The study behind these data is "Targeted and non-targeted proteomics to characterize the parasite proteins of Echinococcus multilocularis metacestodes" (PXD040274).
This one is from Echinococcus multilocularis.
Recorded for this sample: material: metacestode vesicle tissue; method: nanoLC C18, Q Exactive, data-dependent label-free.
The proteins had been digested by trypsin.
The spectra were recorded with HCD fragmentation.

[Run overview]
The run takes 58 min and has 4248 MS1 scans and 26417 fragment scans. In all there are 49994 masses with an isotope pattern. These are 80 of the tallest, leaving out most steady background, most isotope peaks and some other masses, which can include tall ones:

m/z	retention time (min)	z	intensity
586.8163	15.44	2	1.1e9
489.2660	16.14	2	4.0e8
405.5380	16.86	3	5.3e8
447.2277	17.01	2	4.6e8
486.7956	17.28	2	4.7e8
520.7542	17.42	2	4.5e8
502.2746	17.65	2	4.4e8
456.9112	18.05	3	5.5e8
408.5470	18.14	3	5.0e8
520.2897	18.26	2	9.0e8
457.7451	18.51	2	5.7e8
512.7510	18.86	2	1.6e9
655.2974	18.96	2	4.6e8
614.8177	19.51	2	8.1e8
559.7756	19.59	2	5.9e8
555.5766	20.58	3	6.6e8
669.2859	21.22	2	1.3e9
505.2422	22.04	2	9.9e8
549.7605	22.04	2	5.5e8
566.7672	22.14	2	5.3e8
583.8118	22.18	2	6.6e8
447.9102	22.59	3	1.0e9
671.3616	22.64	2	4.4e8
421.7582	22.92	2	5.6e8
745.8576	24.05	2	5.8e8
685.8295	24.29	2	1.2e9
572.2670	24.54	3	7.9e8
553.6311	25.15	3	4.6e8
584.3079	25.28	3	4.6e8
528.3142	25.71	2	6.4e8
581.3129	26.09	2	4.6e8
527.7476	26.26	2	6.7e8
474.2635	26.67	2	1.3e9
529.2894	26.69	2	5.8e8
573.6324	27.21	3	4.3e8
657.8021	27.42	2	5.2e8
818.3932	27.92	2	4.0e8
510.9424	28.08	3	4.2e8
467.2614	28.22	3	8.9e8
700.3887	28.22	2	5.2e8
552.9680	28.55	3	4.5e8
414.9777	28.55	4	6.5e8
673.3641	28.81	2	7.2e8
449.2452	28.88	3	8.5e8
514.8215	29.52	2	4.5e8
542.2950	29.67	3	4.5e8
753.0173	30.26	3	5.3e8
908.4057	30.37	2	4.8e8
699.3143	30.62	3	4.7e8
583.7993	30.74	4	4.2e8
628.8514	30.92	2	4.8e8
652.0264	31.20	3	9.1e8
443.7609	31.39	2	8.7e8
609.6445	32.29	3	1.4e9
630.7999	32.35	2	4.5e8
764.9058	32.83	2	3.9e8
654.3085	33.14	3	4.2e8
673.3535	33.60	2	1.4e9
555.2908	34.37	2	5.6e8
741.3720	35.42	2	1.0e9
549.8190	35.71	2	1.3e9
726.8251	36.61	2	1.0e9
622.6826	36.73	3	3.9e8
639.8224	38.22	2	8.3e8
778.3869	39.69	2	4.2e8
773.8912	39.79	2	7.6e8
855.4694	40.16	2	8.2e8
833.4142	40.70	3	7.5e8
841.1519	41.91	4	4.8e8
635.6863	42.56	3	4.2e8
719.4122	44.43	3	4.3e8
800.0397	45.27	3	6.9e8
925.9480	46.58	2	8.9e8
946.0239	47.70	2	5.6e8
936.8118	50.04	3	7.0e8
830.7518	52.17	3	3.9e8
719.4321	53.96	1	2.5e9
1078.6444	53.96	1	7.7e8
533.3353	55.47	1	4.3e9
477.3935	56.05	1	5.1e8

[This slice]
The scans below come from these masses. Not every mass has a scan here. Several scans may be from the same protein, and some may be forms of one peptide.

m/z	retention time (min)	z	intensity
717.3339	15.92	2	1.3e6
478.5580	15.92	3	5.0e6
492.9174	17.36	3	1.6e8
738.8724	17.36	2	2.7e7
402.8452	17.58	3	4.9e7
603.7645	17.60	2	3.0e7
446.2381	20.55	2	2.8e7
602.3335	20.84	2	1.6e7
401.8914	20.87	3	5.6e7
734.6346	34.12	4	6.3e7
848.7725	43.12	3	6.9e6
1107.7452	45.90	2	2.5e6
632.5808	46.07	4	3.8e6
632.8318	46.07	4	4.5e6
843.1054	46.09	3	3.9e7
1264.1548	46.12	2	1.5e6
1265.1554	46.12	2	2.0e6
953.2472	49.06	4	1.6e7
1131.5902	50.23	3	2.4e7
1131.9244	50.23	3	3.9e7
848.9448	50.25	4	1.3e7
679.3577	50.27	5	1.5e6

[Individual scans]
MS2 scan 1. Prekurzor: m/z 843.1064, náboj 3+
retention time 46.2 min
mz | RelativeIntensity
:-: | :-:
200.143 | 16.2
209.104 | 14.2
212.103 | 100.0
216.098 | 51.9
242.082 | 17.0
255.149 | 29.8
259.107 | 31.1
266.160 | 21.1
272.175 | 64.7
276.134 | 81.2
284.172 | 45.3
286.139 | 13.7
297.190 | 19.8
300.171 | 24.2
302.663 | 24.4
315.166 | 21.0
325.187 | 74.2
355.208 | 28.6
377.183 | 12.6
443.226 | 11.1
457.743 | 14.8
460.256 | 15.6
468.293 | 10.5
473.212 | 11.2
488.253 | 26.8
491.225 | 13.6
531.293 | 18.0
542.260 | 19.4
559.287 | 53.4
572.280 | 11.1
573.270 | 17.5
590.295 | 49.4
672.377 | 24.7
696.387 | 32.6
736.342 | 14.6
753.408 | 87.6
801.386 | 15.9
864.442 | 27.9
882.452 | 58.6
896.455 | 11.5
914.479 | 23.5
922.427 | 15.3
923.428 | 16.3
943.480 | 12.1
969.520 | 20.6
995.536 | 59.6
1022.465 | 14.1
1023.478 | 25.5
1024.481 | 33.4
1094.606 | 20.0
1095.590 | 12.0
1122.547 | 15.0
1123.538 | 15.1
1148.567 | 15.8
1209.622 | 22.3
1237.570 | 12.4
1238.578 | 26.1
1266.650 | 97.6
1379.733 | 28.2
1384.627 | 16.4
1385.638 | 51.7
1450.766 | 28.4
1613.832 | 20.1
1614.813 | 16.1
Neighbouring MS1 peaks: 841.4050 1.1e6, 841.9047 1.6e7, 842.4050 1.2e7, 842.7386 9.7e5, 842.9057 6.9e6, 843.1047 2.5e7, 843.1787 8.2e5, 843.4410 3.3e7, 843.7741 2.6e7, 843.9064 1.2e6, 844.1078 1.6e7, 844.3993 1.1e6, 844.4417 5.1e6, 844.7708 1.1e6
Candidates:
* FQTNVPNIYAIGDVIEGPMLAHK: 99%
Source protein: Dihydrolipoyl dehydrogenase (EmuJ_000870200, A0A068Y997)
Annotated peaks:
- int AH, 209.104
- int PN, 212.103
- int TN, 216.098
- b2-NH3, 259.107
- y2-H2O, 266.160
- b2, 276.134
- y2, 284.172
- int IGD, 286.139
- y5++, 300.171
- int TNV, 315.166
- int PNI, 325.187
- y3, 355.208
- b3, 377.183
- int QTNV, 443.226
- y4, 468.293
- b4-H2O, 473.212
- int PNIY, 488.253
- b4, 491.225
- int PNIYA, 559.287
- b5-H2O, 572.280
- b5-NH3, 573.270
- b5, 590.295
- y6, 696.387
- y7, 753.408
- b7, 801.386
- y8-H2O, 864.442
- y8, 882.452
- b8-H2O, 896.455
- b8, 914.479
- y18++, 969.520
- y9, 995.536
- y10, 1094.606
- b10, 1148.567
- y11, 1209.622
- y12, 1266.650
- y13, 1379.733
- y14, 1450.766
- y15, 1613.832

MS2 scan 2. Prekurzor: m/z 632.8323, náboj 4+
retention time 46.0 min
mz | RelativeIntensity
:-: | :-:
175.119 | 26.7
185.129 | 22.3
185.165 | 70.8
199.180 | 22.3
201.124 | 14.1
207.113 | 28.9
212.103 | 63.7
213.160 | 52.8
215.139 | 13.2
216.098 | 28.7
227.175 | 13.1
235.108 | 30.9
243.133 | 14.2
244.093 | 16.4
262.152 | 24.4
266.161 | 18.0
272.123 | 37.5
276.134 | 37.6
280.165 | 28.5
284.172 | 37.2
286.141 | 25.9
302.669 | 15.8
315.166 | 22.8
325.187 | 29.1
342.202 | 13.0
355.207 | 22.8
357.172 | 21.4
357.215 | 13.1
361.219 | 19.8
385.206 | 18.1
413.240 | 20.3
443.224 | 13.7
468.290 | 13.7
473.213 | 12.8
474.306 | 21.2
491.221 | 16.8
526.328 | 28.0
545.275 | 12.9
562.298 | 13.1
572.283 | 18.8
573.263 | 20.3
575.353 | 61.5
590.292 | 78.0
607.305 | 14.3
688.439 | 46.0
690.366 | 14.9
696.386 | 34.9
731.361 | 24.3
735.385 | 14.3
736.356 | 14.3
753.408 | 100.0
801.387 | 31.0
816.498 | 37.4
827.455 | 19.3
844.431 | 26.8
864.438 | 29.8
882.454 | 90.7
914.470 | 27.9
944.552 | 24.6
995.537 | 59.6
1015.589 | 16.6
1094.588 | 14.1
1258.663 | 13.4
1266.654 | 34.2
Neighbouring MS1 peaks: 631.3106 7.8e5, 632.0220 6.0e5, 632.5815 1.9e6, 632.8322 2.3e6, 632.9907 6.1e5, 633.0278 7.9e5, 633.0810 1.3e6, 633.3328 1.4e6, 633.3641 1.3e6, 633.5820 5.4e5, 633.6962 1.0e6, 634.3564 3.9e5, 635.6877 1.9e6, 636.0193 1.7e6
Candidates:
* FQTNVPNIYAIGDVIEGPMLAHK at M+1: 99%
Source protein: Dihydrolipoyl dehydrogenase (EmuJ_000870200, A0A068Y997)
Annotated peaks:
- y2-H2O, 266.161
- int GDV, 272.123
- b2, 276.134
- y2, 284.172
- int IGD, 286.141
- int TNV, 315.166
- int PNI, 325.187
- int VIE, 342.202
- y3, 355.207
- int IGDV, 385.206
- int QTNV, 443.224
- y4, 468.290
- b4-H2O, 473.213
- b4, 491.221
- a5, 562.298
- b5-H2O, 572.283
- b5-NH3, 573.263
- b5, 590.292
- y13++, 690.366
- y6, 696.386
- y7, 753.408
- b7, 801.387
- y8-H2O, 864.438
- y8, 882.454
- b8, 914.470
- y9, 995.537
- y10, 1094.588
- y12, 1266.654

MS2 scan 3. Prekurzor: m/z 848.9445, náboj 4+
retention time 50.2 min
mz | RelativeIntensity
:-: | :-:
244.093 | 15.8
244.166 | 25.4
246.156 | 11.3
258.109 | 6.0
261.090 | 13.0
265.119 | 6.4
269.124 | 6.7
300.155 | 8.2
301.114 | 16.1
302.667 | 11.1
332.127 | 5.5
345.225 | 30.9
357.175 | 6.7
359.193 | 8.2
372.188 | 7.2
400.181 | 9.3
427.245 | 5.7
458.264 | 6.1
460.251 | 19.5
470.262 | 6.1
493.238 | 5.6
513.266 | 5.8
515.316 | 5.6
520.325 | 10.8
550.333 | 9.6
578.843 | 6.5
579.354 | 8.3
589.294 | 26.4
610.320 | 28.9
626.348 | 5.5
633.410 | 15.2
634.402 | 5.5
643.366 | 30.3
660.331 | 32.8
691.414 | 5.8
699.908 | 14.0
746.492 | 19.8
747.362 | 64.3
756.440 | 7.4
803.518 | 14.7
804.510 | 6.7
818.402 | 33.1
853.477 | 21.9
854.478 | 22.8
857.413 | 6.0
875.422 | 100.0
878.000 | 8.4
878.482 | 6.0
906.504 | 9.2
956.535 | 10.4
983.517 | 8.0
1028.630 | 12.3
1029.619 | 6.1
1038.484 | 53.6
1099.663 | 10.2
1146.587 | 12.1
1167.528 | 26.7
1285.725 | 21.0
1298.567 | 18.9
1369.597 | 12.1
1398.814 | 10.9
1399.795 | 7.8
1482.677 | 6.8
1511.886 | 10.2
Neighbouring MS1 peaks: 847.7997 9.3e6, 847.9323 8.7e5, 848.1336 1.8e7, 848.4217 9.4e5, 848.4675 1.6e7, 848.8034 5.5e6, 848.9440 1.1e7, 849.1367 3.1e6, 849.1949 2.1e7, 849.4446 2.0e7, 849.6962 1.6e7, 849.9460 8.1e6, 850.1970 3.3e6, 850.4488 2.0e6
Candidates:
* ILGVHLLGPQAGELINEGVLAMEYGASAEDVAR: 99%
Source protein: Dihydrolipoyl dehydrogenase (EmuJ_000870200, A0A068Y997)
Annotated peaks:
- int NE, 244.093
- y2, 246.156
- int AGE, 258.109
- int ME, 261.090
- int GEL, 300.155
- int NEG, 301.114
- int AME, 332.127
- y3, 345.225
- int INE, 357.175
- int NEGV, 400.181
- y4, 460.251
- int ELIN, 470.262
- b5, 520.325
- b11++, 550.333
- b12++, 578.843
- y5, 589.294
- b6, 633.410
- b13++, 643.366
- y6, 660.331
- b14++, 699.908
- b7, 746.492
- y7, 747.362
- b8, 803.518
- y8, 818.402
- y9-H2O, 857.413
- y9, 875.422
- b17++, 878.000
- b18++, 906.504
- b10, 1028.630
- y10, 1038.484
- b11, 1099.663
- y11, 1167.528
- b13, 1285.725
- y12, 1298.567
- y13, 1369.597
- b14, 1398.814
- y14, 1482.677
- b15, 1511.886

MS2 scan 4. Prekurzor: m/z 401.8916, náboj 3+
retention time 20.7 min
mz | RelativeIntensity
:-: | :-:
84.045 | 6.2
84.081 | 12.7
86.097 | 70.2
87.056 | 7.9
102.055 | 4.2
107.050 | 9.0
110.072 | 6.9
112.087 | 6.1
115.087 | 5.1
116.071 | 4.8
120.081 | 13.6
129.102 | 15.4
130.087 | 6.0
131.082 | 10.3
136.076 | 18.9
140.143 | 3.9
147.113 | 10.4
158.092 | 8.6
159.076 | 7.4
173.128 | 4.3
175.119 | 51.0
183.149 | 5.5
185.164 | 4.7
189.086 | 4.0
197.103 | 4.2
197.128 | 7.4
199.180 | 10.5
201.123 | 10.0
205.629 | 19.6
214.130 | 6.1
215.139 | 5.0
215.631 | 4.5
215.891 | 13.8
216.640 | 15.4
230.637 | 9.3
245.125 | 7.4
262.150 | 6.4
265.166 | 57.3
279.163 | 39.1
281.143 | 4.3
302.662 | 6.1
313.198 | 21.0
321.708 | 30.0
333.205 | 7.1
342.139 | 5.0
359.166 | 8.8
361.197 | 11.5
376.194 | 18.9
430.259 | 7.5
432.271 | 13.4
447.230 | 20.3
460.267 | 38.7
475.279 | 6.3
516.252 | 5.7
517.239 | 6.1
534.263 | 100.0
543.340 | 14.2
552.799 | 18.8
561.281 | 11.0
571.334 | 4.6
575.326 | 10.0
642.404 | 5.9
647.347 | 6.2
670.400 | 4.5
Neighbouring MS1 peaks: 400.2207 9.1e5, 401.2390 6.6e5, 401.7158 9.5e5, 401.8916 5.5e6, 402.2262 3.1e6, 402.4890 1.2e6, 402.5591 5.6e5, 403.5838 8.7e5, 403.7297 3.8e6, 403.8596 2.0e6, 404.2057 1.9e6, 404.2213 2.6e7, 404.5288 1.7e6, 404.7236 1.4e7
Candidates:
* VGRFPISANSR: 99%
Source protein: Dihydrolipoyl dehydrogenase (EmuJ_000870200, A0A068Y997)
Annotated peaks:
- immonium L/I, 86.097
- immonium N, 87.056
- immonium R-NH3, 112.087
- immonium F, 120.081
- a2, 129.102
- int SA-CO, 131.082
- y1-NH3, 158.092
- int SA, 159.076
- int IS-CO, 173.128
- y1, 175.119
- int IS, 201.123
- int GR, 214.130
- b4++, 230.637
- y2-NH3, 245.125
- y2, 262.150
- b5++, 279.163
- b3, 313.198
- y3-NH3, 359.166
- int GRF, 361.197
- y3, 376.194
- a4, 432.271
- y4, 447.230
- b4, 460.267
- y5-H2O, 516.252
- y5-NH3, 517.239
- y5, 534.263
- y10++, 552.799
- a6, 642.404
- y6, 647.347
- b6, 670.400

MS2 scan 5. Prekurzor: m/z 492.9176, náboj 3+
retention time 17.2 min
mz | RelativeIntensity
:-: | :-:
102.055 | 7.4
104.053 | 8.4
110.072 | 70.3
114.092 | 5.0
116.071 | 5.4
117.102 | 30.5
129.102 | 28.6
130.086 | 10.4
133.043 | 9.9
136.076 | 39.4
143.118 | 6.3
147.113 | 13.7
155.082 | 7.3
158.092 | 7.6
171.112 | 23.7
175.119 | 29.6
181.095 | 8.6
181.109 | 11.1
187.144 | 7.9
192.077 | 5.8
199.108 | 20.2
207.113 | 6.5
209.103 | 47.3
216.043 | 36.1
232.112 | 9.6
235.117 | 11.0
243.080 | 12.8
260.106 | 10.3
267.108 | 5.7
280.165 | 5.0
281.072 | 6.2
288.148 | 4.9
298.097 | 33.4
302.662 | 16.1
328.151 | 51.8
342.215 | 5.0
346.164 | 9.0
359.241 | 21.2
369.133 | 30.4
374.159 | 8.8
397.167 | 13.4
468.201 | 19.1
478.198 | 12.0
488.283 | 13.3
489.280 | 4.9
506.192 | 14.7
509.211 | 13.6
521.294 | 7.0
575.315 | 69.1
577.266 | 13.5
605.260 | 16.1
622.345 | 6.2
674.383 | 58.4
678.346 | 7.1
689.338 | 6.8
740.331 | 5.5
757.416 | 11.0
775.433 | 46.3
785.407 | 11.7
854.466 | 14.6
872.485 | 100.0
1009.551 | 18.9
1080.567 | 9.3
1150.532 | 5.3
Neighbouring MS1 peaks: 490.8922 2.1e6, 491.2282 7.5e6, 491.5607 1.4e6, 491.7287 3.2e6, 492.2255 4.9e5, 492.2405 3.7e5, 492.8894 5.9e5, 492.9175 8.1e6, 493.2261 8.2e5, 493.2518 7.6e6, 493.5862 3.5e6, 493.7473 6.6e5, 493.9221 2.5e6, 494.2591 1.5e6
Candidates:
* VC[Carbamidomethyl]HAHPTVSEALR: 99%
Source protein: Dihydrolipoyl dehydrogenase (EmuJ_000870200, A0A068Y997)
Annotated peaks:
- immonium E, 102.055
- immonium H, 110.072
- immonium C(cam), 133.043
- y1-NH3, 158.092
- int PT-CO, 171.112
- y1, 175.119
- int HA-CO, 181.109
- int PT, 199.108
- int HA, 209.103
- a2, 232.112
- int HP, 235.117
- b2, 260.106
- int C[Carbamidomethyl]H, 298.097
- y3-NH3, 342.215
- int HAH, 346.164
- y3, 359.241
- int C[Carbamidomethyl]HA, 369.133
- b3, 397.167
- b4, 468.201
- y4, 488.283
- int C[Carbamidomethyl]HAH, 506.192
- y5, 575.315
- a5, 577.266
- b5, 605.260
- y6, 674.383
- y12++, 689.338
- y7-H2O, 757.416
- y7, 775.433
- y8-H2O, 854.466
- y8, 872.485
- y9, 1009.551
- y10, 1080.567

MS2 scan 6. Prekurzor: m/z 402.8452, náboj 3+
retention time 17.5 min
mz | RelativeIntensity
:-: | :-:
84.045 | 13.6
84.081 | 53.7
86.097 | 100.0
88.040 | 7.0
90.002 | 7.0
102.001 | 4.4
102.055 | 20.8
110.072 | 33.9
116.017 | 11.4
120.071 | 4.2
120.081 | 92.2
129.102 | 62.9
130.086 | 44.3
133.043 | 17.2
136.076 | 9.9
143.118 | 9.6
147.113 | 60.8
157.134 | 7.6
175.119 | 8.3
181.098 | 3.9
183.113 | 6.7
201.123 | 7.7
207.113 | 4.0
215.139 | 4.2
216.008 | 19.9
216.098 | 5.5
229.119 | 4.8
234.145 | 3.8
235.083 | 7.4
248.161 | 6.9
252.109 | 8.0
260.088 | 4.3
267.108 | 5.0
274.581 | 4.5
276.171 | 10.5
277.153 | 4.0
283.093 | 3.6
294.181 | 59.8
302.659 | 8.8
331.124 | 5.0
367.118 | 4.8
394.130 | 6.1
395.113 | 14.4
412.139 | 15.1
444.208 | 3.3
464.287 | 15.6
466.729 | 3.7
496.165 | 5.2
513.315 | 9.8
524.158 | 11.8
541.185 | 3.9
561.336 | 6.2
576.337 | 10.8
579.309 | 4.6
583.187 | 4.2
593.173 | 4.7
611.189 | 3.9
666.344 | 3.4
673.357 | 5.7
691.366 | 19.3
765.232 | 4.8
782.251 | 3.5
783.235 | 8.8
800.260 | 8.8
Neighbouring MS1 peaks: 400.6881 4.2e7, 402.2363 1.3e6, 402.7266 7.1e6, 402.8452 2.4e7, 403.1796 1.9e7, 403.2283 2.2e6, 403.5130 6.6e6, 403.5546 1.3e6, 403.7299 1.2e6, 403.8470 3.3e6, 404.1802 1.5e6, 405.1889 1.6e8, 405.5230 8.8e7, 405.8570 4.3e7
Candidates:
* C[Carbamidomethyl]NHESDGIFK: 99%
Source protein: Dihydrolipoyl dehydrogenase (EmuJ_000870200, A0A068Y997)
Annotated peaks:
- immonium E-H2O, 84.045
- immonium K-NH3, 84.081
- immonium L/I, 86.097
- immonium D, 88.040
- immonium E, 102.055
- immonium H, 110.072
- immonium F, 120.081
- y1-H2O, 129.102
- y1-NH3, 130.086
- a1, 133.043
- y1, 147.113
- int NH, 252.109
- int SDG, 260.088
- int HE, 267.108
- y2-H2O, 276.171
- y2-NH3, 277.153
- y2, 294.181
- b3-H2O, 394.130
- b3-NH3, 395.113
- b3, 412.139
- y4, 464.287
- y8++, 466.729
- b4-NH3, 524.158
- b4, 541.185
- y5, 579.309
- b5-NH3, 611.189
- y6, 666.344
- b7-H2O, 782.251
- b7-NH3, 783.235
- b7, 800.260

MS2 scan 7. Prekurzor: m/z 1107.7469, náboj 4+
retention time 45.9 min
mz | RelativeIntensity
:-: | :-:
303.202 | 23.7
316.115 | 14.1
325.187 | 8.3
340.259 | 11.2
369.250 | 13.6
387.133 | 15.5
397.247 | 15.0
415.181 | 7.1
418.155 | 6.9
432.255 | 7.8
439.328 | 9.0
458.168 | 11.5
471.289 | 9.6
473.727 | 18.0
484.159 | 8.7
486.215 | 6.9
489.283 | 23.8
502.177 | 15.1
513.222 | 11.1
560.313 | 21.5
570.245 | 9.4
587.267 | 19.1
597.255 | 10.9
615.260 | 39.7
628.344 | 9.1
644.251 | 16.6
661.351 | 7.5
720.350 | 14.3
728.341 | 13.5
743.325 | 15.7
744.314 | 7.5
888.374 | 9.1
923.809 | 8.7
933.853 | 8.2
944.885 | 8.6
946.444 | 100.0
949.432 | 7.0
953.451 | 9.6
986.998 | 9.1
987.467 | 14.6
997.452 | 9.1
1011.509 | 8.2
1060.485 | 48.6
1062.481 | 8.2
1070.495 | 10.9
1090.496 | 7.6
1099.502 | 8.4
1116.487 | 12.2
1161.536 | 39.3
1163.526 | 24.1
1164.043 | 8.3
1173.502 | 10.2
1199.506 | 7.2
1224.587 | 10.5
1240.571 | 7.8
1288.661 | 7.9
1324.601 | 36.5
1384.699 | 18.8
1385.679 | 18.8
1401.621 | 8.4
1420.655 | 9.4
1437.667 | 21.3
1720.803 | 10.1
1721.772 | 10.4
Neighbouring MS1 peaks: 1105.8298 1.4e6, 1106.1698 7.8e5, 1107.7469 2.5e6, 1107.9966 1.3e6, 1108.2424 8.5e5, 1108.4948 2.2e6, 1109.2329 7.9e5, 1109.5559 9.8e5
Candidates:
* AEDEGILC[Carbamidomethyl]VEGMC[Carbamidomethyl]GGNVHIDYNC[Carbamidomethyl]IPSVIYTNPEC[Carbamidomethyl]AWVGK at M+1: 85%
Source protein: Dihydrolipoyl dehydrogenase (EmuJ_000870200, A0A068Y997)
Annotated peaks:
- y3, 303.202
- b3, 316.115
- int PEC[Carbamidomethyl], 387.133
- int IPSV, 397.247
- int DEGI, 415.181
- int C[Carbamidomethyl]AW, 418.155
- int PEC[Carbamidomethyl]A, 458.168
- y8++, 473.727
- b5-H2O, 484.159
- y4, 489.283
- b5, 502.177
- y5, 560.313
- a6, 587.267
- b6-H2O, 597.255
- b6, 615.260
- int PEC[Carbamidomethyl]AW, 644.251
- int PSVIYT, 661.351
- y6, 720.350
- b7, 728.341
- b8, 888.374
- y8, 946.444
- y9, 1060.485
- b10, 1116.487
- y10, 1161.536
- b11, 1173.502
- y11, 1324.601
- y12-NH3, 1420.655
- y12, 1437.667

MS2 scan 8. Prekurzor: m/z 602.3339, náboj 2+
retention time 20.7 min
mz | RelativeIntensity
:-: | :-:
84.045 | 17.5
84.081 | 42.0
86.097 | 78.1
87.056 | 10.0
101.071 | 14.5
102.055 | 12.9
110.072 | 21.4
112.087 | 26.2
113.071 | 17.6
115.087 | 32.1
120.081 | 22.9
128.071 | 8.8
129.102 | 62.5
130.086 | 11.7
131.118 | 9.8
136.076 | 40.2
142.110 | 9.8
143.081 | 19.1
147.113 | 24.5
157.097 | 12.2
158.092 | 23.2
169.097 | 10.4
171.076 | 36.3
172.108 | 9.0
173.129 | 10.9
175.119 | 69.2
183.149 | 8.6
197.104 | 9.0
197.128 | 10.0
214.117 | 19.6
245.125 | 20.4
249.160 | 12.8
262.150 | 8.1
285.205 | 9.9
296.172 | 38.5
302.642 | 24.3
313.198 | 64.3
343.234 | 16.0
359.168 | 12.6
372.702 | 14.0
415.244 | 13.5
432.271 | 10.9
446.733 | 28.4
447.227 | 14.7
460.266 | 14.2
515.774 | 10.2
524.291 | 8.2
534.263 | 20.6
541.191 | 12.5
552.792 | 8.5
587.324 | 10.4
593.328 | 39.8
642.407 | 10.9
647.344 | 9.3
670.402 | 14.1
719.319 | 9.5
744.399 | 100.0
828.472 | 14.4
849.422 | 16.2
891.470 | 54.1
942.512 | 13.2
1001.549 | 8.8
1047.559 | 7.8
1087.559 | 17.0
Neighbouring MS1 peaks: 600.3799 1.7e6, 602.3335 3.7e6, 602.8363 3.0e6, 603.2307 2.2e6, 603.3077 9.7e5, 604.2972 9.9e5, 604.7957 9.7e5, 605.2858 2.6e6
Same neutral mass as scan 4, in a different charge state and at about the same time. Recurring here: scan 4's b4, b6, y1, y2, y4, y5, y6 and y10++.
Candidates:
* VGRFPISANSR: 99%
Source protein: Dihydrolipoyl dehydrogenase (EmuJ_000870200, A0A068Y997)
Annotated peaks:
- immonium L/I, 86.097
- immonium N, 87.056
- immonium R-NH3, 112.087
- immonium F, 120.081
- a2, 129.102
- b2, 157.097
- y1-NH3, 158.092
- y1, 175.119
- y2-NH3, 245.125
- y2, 262.150
- a3, 285.205
- b3-NH3, 296.172
- b3, 313.198
- y3-NH3, 359.168
- y7++, 372.702
- a4, 432.271
- y4, 447.227
- b4, 460.266
- y9-NH3++, 515.774
- y9++, 524.291
- y5, 534.263
- y10++, 552.792
- parent-H2O++, 593.328
- a6, 642.407
- y6, 647.344
- b6, 670.402
- y7, 744.399
- b8, 828.472
- y8, 891.470
- b9, 942.512
- y9, 1047.559
- y10-NH3, 1087.559

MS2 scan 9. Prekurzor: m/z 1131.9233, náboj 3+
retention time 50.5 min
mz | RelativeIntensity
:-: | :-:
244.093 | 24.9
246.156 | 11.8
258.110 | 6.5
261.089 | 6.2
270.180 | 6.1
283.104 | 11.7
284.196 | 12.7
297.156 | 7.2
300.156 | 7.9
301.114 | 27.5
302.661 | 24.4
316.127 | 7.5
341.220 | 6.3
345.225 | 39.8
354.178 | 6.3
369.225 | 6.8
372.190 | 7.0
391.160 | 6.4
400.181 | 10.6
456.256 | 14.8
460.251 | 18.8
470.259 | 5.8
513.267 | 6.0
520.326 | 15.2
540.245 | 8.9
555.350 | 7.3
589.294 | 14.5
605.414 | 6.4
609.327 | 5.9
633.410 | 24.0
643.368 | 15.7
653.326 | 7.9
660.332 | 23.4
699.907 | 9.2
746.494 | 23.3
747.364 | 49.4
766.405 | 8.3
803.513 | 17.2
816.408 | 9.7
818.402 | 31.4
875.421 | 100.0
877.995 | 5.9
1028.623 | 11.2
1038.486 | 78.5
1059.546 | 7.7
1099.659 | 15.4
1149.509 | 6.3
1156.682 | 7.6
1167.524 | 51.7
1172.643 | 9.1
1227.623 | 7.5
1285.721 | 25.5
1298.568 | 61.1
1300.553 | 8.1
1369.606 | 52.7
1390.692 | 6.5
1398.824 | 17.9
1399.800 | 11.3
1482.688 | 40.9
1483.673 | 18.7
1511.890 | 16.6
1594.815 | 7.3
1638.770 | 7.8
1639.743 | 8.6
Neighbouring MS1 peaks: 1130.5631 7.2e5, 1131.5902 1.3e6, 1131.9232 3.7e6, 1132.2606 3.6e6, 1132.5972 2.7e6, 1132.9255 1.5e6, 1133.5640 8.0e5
Candidates:
* ILGVHLLGPQAGELINEGVLAMEYGASAEDVAR at M+1: 99%
Source protein: Dihydrolipoyl dehydrogenase (EmuJ_000870200, A0A068Y997)
Annotated peaks:
- int NE, 244.093
- y2, 246.156
- int AGE, 258.110
- int ME, 261.089
- int LGV, 270.180
- int NEG-H2O, 283.104
- b3, 284.196
- int PQA, 297.156
- int GEL, 300.156
- int NEG, 301.114
- int LIN, 341.220
- y3, 345.225
- int GPQA, 354.178
- int NEGV, 400.181
- y4, 460.251
- int ELIN, 470.259
- b5, 520.326
- y5, 589.294
- a6, 605.414
- b6, 633.410
- b13++, 643.368
- y6, 660.332
- b14++, 699.907
- b7, 746.494
- y7, 747.364
- b8, 803.513
- y8, 818.402
- y9, 875.421
- b17++, 877.995
- b10, 1028.623
- y10, 1038.486
- b11, 1099.659
- y11-H2O, 1149.509
- b12, 1156.682
- y11, 1167.524
- b13, 1285.721
- y12, 1298.568
- y13, 1369.606
- b14, 1398.824
- y14, 1482.688
- b15, 1511.890
- y16, 1638.770

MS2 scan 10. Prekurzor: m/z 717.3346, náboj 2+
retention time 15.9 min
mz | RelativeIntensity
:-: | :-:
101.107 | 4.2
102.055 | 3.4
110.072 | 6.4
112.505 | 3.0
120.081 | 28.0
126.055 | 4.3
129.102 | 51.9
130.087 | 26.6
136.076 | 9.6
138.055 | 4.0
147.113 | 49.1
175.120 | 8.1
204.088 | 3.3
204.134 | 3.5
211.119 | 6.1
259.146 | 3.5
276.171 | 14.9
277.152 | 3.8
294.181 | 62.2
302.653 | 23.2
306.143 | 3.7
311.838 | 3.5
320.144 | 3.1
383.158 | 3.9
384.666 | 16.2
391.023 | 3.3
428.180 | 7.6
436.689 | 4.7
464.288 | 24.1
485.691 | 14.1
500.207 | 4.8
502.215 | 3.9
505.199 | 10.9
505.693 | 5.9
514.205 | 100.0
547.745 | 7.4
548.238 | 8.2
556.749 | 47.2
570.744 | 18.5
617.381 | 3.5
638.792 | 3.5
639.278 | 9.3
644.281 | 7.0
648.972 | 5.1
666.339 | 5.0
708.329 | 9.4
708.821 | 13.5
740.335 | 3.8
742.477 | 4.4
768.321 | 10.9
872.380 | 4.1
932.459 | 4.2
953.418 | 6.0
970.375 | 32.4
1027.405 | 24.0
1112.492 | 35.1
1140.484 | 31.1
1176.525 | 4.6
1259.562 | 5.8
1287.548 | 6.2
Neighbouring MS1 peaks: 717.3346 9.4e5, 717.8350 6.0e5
Relative to scan 6, the neutral mass is about 227.14 Da heavier. Recurring here: scan 6's y1, y2, y4 and y6. Shifted by that mass: that scan's b3 to 639.278 (b5 here), b4 to 768.321 (b6 here), b7 to 1027.405 (b9 here).
Candidates:
* ARC[Carbamidomethyl]NHESDGIFK: 99%
Source protein: Dihydrolipoyl dehydrogenase (EmuJ_000870200, A0A068Y997)
Annotated peaks:
- immonium K, 101.107
- immonium E, 102.055
- immonium H, 110.072
- immonium F, 120.081
- y1-H2O, 129.102
- y1-NH3, 130.087
- y1, 147.113
- b2-NH3, 211.119
- y2-H2O, 276.171
- y2-NH3, 277.152
- y2, 294.181
- b6++, 384.666
- b7++, 428.180
- y4, 464.288
- b8++, 485.691
- b4, 502.215
- b9-H2O++, 505.199
- b9-NH3++, 505.693
- b9++, 514.205
- b10++, 570.744
- b5, 639.278
- b11++, 644.281
- y6, 666.339
- parent-H2O++, 708.329
- parent-NH3++, 708.821
- b6, 768.321
- y8, 932.459
- b8, 970.375
- b9, 1027.405
- a10, 1112.492
- b10, 1140.484
- a11, 1259.562
- b11, 1287.548

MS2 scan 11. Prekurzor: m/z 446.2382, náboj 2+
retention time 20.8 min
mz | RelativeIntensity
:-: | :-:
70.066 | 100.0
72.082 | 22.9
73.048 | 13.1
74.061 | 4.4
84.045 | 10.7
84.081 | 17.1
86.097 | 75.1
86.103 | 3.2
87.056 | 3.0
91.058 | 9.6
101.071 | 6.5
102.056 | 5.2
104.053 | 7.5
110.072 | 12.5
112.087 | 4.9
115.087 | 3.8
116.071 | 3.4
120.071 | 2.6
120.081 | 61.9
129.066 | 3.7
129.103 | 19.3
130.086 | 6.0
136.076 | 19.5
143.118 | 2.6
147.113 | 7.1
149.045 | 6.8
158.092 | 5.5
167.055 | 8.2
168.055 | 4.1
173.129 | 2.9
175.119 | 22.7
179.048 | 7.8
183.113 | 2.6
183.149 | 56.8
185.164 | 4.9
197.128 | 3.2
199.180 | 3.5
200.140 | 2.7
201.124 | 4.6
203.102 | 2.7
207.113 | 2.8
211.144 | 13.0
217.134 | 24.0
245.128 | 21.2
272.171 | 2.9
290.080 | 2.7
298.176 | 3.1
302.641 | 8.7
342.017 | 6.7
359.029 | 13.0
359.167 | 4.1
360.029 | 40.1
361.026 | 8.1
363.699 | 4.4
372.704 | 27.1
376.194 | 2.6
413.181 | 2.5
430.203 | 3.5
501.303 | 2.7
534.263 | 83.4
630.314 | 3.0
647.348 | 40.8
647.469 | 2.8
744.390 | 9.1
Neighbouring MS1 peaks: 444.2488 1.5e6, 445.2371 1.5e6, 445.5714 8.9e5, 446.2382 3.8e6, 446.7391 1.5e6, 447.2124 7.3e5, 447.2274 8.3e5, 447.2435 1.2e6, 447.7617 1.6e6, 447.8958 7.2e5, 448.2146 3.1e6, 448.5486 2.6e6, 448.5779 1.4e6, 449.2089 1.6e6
Compared with scan 4, this peptide measures about 312.19 Da lighter. Shared peaks include scan 4's y1, y3, y5 and y6.
Candidates:
* FPISANSR: 99%
Source protein: Dihydrolipoyl dehydrogenase (EmuJ_000870200, A0A068Y997)
Annotated peaks:
- immonium P, 70.066
- immonium L/I, 86.097
- immonium N, 87.056
- immonium R-NH3, 112.087
- immonium F, 120.081
- y1-NH3, 158.092
- int IS-CO, 173.129
- y1, 175.119
- int IS-H2O, 183.113
- int PI-CO, 183.149
- int IS, 201.124
- int PI, 211.144
- a2, 217.134
- b2, 245.128
- int PIS, 298.176
- y3-NH3, 359.167
- y7-H2O++, 363.699
- y7++, 372.704
- y3, 376.194
- y4-NH3, 430.203
- y5, 534.263
- y6, 647.348

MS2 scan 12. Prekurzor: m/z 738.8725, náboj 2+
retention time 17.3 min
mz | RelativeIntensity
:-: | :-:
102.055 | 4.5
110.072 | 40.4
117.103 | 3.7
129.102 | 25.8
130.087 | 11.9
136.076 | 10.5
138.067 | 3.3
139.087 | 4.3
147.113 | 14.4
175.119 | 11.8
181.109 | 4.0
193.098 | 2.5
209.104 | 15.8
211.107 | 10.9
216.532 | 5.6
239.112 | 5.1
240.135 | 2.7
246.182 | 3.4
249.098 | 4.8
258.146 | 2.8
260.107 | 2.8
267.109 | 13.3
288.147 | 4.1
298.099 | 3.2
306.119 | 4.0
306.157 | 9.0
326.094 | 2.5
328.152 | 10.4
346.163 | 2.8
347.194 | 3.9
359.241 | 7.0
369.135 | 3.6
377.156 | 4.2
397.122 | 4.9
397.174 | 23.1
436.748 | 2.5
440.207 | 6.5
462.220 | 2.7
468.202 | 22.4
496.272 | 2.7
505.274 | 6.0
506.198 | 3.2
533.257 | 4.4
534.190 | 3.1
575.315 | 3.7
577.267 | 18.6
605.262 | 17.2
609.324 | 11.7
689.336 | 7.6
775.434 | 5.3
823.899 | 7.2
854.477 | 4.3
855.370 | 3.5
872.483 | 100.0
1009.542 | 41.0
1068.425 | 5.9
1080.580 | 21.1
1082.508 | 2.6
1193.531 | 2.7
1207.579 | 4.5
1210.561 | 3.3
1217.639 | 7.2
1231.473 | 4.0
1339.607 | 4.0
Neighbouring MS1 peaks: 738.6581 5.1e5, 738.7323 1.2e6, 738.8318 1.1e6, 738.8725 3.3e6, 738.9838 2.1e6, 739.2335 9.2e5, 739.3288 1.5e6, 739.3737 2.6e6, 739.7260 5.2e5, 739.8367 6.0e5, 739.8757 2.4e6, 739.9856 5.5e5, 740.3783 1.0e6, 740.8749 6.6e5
The same neutral mass as scan 5, at another charge and at about the same time. The peaks in common include that scan's y1, y3, y5, y7, y8, y9, y10 and y12++.
Candidates:
* VC[Carbamidomethyl]HAHPTVSEALR: 99%
Source protein: Dihydrolipoyl dehydrogenase (EmuJ_000870200, A0A068Y997)
Annotated peaks:
- immonium E, 102.055
- immonium H, 110.072
- y1, 175.119
- int HA-CO, 181.109
- int HA, 209.104
- b2, 260.107
- int C[Carbamidomethyl]H, 298.099
- int AHP, 306.157
- int HAH, 346.163
- y3, 359.241
- int C[Carbamidomethyl]HA, 369.135
- y8++, 436.748
- a4, 440.207
- b4, 468.202
- y9-H2O++, 496.272
- y9++, 505.274
- y5, 575.315
- a5, 577.267
- b5, 605.262
- y11++, 609.324
- y12++, 689.336
- y7, 775.434
- y8-H2O, 854.477
- y8, 872.483
- y9, 1009.542
- y10, 1080.580
- y11, 1217.639

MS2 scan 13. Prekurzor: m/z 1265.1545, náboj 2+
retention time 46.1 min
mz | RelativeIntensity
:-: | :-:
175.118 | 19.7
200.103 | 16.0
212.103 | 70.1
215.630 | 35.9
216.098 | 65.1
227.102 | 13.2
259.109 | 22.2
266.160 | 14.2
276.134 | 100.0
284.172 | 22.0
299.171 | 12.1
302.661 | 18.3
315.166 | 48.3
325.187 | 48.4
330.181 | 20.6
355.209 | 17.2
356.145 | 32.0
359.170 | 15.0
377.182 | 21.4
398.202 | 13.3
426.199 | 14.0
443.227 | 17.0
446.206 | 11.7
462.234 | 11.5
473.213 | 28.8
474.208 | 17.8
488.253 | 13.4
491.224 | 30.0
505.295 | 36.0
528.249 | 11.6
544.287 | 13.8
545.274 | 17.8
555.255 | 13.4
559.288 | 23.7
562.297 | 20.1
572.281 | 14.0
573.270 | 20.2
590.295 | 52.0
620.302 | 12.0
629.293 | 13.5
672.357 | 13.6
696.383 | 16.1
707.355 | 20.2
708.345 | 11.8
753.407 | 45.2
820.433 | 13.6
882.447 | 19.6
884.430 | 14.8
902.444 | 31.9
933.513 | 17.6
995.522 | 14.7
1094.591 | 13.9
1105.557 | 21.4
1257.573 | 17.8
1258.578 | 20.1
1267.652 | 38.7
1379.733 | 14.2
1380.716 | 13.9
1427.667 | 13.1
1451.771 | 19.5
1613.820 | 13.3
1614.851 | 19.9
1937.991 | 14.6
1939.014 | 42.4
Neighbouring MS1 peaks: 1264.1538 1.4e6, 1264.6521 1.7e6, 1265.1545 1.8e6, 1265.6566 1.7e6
Candidates:
* FQTNVPNIYAIGDVIEGPMLAHK at M+2: 65%
* FQTNVPN[Deamidated]IYAIGDVIEGPMLAHK at M+1: 30%
A deamidated peptide is hard to tell from a heavier isotope of the unmodified one.
Source protein: Dihydrolipoyl dehydrogenase (EmuJ_000870200, A0A068Y997)
Annotated peaks (first sequence):
- b2-NH3, 259.109
- y2-H2O, 266.160
- b2, 276.134
- y2, 284.172
- int TNV, 315.166
- int PNI, 325.187
- y3, 355.209
- b3-H2O, 359.170
- b3, 377.182
- int QTNV, 443.227
- int NIYA, 462.234
- b4-H2O, 473.213
- int PNIY, 488.253
- b4, 491.224
- int PNIYA, 559.288
- a5, 562.297
- b5-H2O, 572.281
- b5-NH3, 573.270
- b5, 590.295
- y6, 696.383
- y7, 753.407
- y8, 882.447
- y9, 995.522
- y10, 1094.591
- y13, 1379.733
- y15, 1613.820
- y18, 1937.991

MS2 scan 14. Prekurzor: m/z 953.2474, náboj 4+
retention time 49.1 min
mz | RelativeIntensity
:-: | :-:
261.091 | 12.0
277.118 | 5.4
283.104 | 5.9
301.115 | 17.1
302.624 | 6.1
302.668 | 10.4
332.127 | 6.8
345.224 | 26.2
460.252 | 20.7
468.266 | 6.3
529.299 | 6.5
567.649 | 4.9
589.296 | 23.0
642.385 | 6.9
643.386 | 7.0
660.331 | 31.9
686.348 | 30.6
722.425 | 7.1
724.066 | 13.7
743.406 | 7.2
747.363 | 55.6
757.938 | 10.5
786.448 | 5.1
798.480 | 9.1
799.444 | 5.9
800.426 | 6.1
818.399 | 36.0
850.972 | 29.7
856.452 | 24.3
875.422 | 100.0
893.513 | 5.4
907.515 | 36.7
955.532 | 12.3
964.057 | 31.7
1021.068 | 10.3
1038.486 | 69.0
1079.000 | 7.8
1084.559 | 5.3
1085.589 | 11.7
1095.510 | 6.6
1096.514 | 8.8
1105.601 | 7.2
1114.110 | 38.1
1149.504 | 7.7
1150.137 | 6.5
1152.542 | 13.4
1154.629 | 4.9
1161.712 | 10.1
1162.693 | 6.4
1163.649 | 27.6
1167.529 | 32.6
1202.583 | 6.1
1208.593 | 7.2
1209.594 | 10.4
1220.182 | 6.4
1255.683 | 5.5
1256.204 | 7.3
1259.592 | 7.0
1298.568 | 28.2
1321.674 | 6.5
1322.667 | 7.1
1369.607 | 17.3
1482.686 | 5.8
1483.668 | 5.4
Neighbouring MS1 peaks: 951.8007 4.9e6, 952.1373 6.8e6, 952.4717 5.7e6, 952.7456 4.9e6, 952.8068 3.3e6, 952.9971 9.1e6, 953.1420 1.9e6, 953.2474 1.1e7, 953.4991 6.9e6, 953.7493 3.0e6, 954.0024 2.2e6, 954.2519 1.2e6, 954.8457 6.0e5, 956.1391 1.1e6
Candidates:
* ATDKILGVHLLGPQAGELINEGVLAMEYGASAEDVAR at M+2: 99%
Source protein: Dihydrolipoyl dehydrogenase (EmuJ_000870200, A0A068Y997)
Annotated peaks:
- int ME, 261.091
- int NEG-H2O, 283.104
- int NEG, 301.115
- int AME, 332.127
- y3, 345.224
- y4, 460.252
- b9++, 468.266
- b5, 529.299
- b17+++, 567.649
- y5, 589.296
- b6, 642.385
- b6 13C, 643.386
- y6, 660.331
- b14++, 722.425
- b21+++, 724.066
- y7, 747.363
- b15++, 757.938
- b16++, 786.448
- b8, 798.480
- y8, 818.399
- b17++, 850.972
- y9, 875.422
- b18++, 907.515
- b19-NH3++, 955.532
- b19++, 964.057
- b20++, 1021.068
- y10, 1038.486
- b21++, 1085.589
- b22-NH3++, 1105.601
- b22++, 1114.110
- y11-H2O, 1149.504
- b23-H2O++, 1154.629
- b11, 1161.712
- b23++, 1163.649
- y11, 1167.529
- b24++, 1220.182
- y12, 1298.568
- y13, 1369.607
- y14, 1482.686

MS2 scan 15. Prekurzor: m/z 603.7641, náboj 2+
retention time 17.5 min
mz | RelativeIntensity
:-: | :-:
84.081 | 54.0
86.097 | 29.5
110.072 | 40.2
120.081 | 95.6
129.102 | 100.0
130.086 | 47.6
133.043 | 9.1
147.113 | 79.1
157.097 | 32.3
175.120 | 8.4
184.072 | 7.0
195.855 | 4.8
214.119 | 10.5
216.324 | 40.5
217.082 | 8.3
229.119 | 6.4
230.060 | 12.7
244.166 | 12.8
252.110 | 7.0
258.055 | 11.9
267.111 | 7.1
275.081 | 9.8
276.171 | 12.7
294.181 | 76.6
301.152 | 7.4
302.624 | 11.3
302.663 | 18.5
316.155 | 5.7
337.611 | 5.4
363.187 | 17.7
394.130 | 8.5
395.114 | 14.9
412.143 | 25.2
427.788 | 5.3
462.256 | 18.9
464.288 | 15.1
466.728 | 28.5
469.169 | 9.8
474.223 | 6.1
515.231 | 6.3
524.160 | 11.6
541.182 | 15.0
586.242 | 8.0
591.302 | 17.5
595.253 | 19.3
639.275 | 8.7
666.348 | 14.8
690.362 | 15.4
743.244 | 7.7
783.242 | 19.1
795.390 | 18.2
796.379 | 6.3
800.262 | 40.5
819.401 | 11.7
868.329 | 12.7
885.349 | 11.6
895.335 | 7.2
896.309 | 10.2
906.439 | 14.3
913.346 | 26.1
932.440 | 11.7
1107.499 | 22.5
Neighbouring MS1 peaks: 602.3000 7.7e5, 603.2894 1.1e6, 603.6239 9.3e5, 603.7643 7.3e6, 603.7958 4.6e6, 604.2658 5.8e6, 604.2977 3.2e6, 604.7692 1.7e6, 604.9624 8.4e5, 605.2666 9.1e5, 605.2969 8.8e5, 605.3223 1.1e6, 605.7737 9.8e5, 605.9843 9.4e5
The same neutral mass as scan 6, in a different charge state and at about the same time. Recurring here: that scan's b3, b4, b7, y1, y2, y4, y6 and y8++.
Candidates:
* C[Carbamidomethyl]NHESDGIFK: 99%
Source protein: Dihydrolipoyl dehydrogenase (EmuJ_000870200, A0A068Y997)
Annotated peaks:
- immonium K-NH3, 84.081
- immonium L/I, 86.097
- immonium H, 110.072
- immonium F, 120.081
- y1-H2O, 129.102
- y1-NH3, 130.086
- a1, 133.043
- y1, 147.113
- int ES, 217.082
- int NH, 252.110
- b2-NH3, 258.055
- int HE, 267.111
- b2, 275.081
- y2-H2O, 276.171
- y2, 294.181
- b3-H2O, 394.130
- b3-NH3, 395.114
- b3, 412.143
- y4, 464.288
- y8++, 466.728
- int HESD, 469.169
- y9-NH3++, 515.231
- b4-NH3, 524.160
- b4, 541.182
- parent-NH3++, 595.253
- y6, 666.348
- b6, 743.244
- b7-NH3, 783.242
- y7, 795.390
- b7, 800.262
- a8, 885.349
- b8-H2O, 895.335
- b8, 913.346
- y8, 932.440
Looks chimeric with: VGGSSEVEVSEK (2+), giving b2 157.097, b3 214.119, b4 301.152, y3 363.187, y4 462.256, y5 591.302, y8 906.439

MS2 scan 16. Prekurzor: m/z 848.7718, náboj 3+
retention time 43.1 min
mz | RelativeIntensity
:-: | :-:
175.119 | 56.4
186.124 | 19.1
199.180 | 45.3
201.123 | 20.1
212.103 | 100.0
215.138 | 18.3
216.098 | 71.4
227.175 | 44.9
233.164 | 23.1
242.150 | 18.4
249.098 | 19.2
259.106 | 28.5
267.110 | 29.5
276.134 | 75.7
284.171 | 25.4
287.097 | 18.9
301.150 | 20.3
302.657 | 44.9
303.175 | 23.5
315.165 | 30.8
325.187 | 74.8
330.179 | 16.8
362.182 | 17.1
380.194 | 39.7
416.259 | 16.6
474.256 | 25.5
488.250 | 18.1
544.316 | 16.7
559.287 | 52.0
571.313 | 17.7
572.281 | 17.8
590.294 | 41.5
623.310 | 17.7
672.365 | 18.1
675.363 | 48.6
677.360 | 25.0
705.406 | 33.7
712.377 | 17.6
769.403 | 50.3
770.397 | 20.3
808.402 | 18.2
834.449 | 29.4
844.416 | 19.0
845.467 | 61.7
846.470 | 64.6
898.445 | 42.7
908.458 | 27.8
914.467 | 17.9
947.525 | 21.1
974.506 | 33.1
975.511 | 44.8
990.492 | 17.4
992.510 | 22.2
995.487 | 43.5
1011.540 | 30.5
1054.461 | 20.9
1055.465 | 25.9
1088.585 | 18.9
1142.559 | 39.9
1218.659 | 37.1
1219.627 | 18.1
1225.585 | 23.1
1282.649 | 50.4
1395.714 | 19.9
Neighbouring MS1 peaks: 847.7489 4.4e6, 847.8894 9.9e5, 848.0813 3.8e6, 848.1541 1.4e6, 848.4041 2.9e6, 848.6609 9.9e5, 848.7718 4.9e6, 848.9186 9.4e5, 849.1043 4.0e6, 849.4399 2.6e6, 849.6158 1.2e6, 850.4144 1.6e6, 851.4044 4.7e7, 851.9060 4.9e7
Candidates:
* FQTNVPNIYAIGDVIEGPM[Oxidation]LAHK at M+1: 90%
Source protein: Dihydrolipoyl dehydrogenase (EmuJ_000870200, A0A068Y997)
Annotated peaks:
- int AIG, 242.150
- b2-NH3, 259.106
- b2, 276.134
- y2, 284.171
- int TNV, 315.165
- int PNI, 325.187
- int PNIY, 488.250
- int PNIYA, 559.287
- b5-H2O, 572.281
- b5, 590.294
- y7-CH4SO, 705.406
- y6, 712.377
- y7, 769.403
- y8-CH4SO, 834.449
- y8, 898.445
- b8, 914.467
- y9-CH4SO, 947.525
- y9, 1011.540
- y12, 1282.649
- y13, 1395.714

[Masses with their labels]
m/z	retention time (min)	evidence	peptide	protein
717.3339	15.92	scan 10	ARC[Carbamidomethyl]NHESDGIFK	Dihydrolipoyl dehydrogenase (A0A068Y997)
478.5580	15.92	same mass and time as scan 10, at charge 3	ARC[Carbamidomethyl]NHESDGIFK	Dihydrolipoyl dehydrogenase (A0A068Y997)
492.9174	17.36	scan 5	VC[Carbamidomethyl]HAHPTVSEALR	Dihydrolipoyl dehydrogenase (A0A068Y997)
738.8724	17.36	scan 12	VC[Carbamidomethyl]HAHPTVSEALR	Dihydrolipoyl dehydrogenase (A0A068Y997)
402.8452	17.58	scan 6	C[Carbamidomethyl]NHESDGIFK	Dihydrolipoyl dehydrogenase (A0A068Y997)
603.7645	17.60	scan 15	C[Carbamidomethyl]NHESDGIFK	Dihydrolipoyl dehydrogenase (A0A068Y997)
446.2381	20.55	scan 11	FPISANSR	Dihydrolipoyl dehydrogenase (A0A068Y997)
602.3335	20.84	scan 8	VGRFPISANSR	Dihydrolipoyl dehydrogenase (A0A068Y997)
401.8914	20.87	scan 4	VGRFPISANSR	Dihydrolipoyl dehydrogenase (A0A068Y997)
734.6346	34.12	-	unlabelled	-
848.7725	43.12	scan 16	FQTNVPNIYAIGDVIEGPM[Oxidation]LAHK at M+1	Dihydrolipoyl dehydrogenase (A0A068Y997)
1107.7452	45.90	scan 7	AEDEGILC[Carbamidomethyl]VEGMC[Carbamidomethyl]GGNVHIDYNC[Carbamidomethyl]IPSVIYTNPEC[Carbamidomethyl]AWVGK at M+1	Dihydrolipoyl dehydrogenase (A0A068Y997)
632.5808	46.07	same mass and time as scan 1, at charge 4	FQTNVPNIYAIGDVIEGPMLAHK	Dihydrolipoyl dehydrogenase (A0A068Y997)
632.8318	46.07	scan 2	FQTNVPNIYAIGDVIEGPMLAHK at M+1	Dihydrolipoyl dehydrogenase (A0A068Y997)
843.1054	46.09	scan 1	FQTNVPNIYAIGDVIEGPMLAHK	Dihydrolipoyl dehydrogenase (A0A068Y997)
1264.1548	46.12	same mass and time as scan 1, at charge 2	FQTNVPNIYAIGDVIEGPMLAHK	Dihydrolipoyl dehydrogenase (A0A068Y997)
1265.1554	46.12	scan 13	FQTNVPNIYAIGDVIEGPMLAHK at M+2 (uncertain)	Dihydrolipoyl dehydrogenase (A0A068Y997)
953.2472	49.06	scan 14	ATDKILGVHLLGPQAGELINEGVLAMEYGASAEDVAR at M+2	Dihydrolipoyl dehydrogenase (A0A068Y997)
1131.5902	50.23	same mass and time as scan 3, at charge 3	ILGVHLLGPQAGELINEGVLAMEYGASAEDVAR	Dihydrolipoyl dehydrogenase (A0A068Y997)
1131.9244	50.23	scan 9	ILGVHLLGPQAGELINEGVLAMEYGASAEDVAR at M+1	Dihydrolipoyl dehydrogenase (A0A068Y997)
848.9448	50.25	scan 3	ILGVHLLGPQAGELINEGVLAMEYGASAEDVAR	Dihydrolipoyl dehydrogenase (A0A068Y997)
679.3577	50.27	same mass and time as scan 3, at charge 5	ILGVHLLGPQAGELINEGVLAMEYGASAEDVAR	Dihydrolipoyl dehydrogenase (A0A068Y997)

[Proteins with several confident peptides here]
- Scans 1, 2, 3, 4, 5, 6, 7, 8, 9, 10, 11, 12, 13, 14, 15 and 16: 9 peptides of Dihydrolipoyl dehydrogenase (EmuJ_000870200, A0A068Y997). These scans cover residues 328-389, 403-425 and 431-480 of its 494 residues.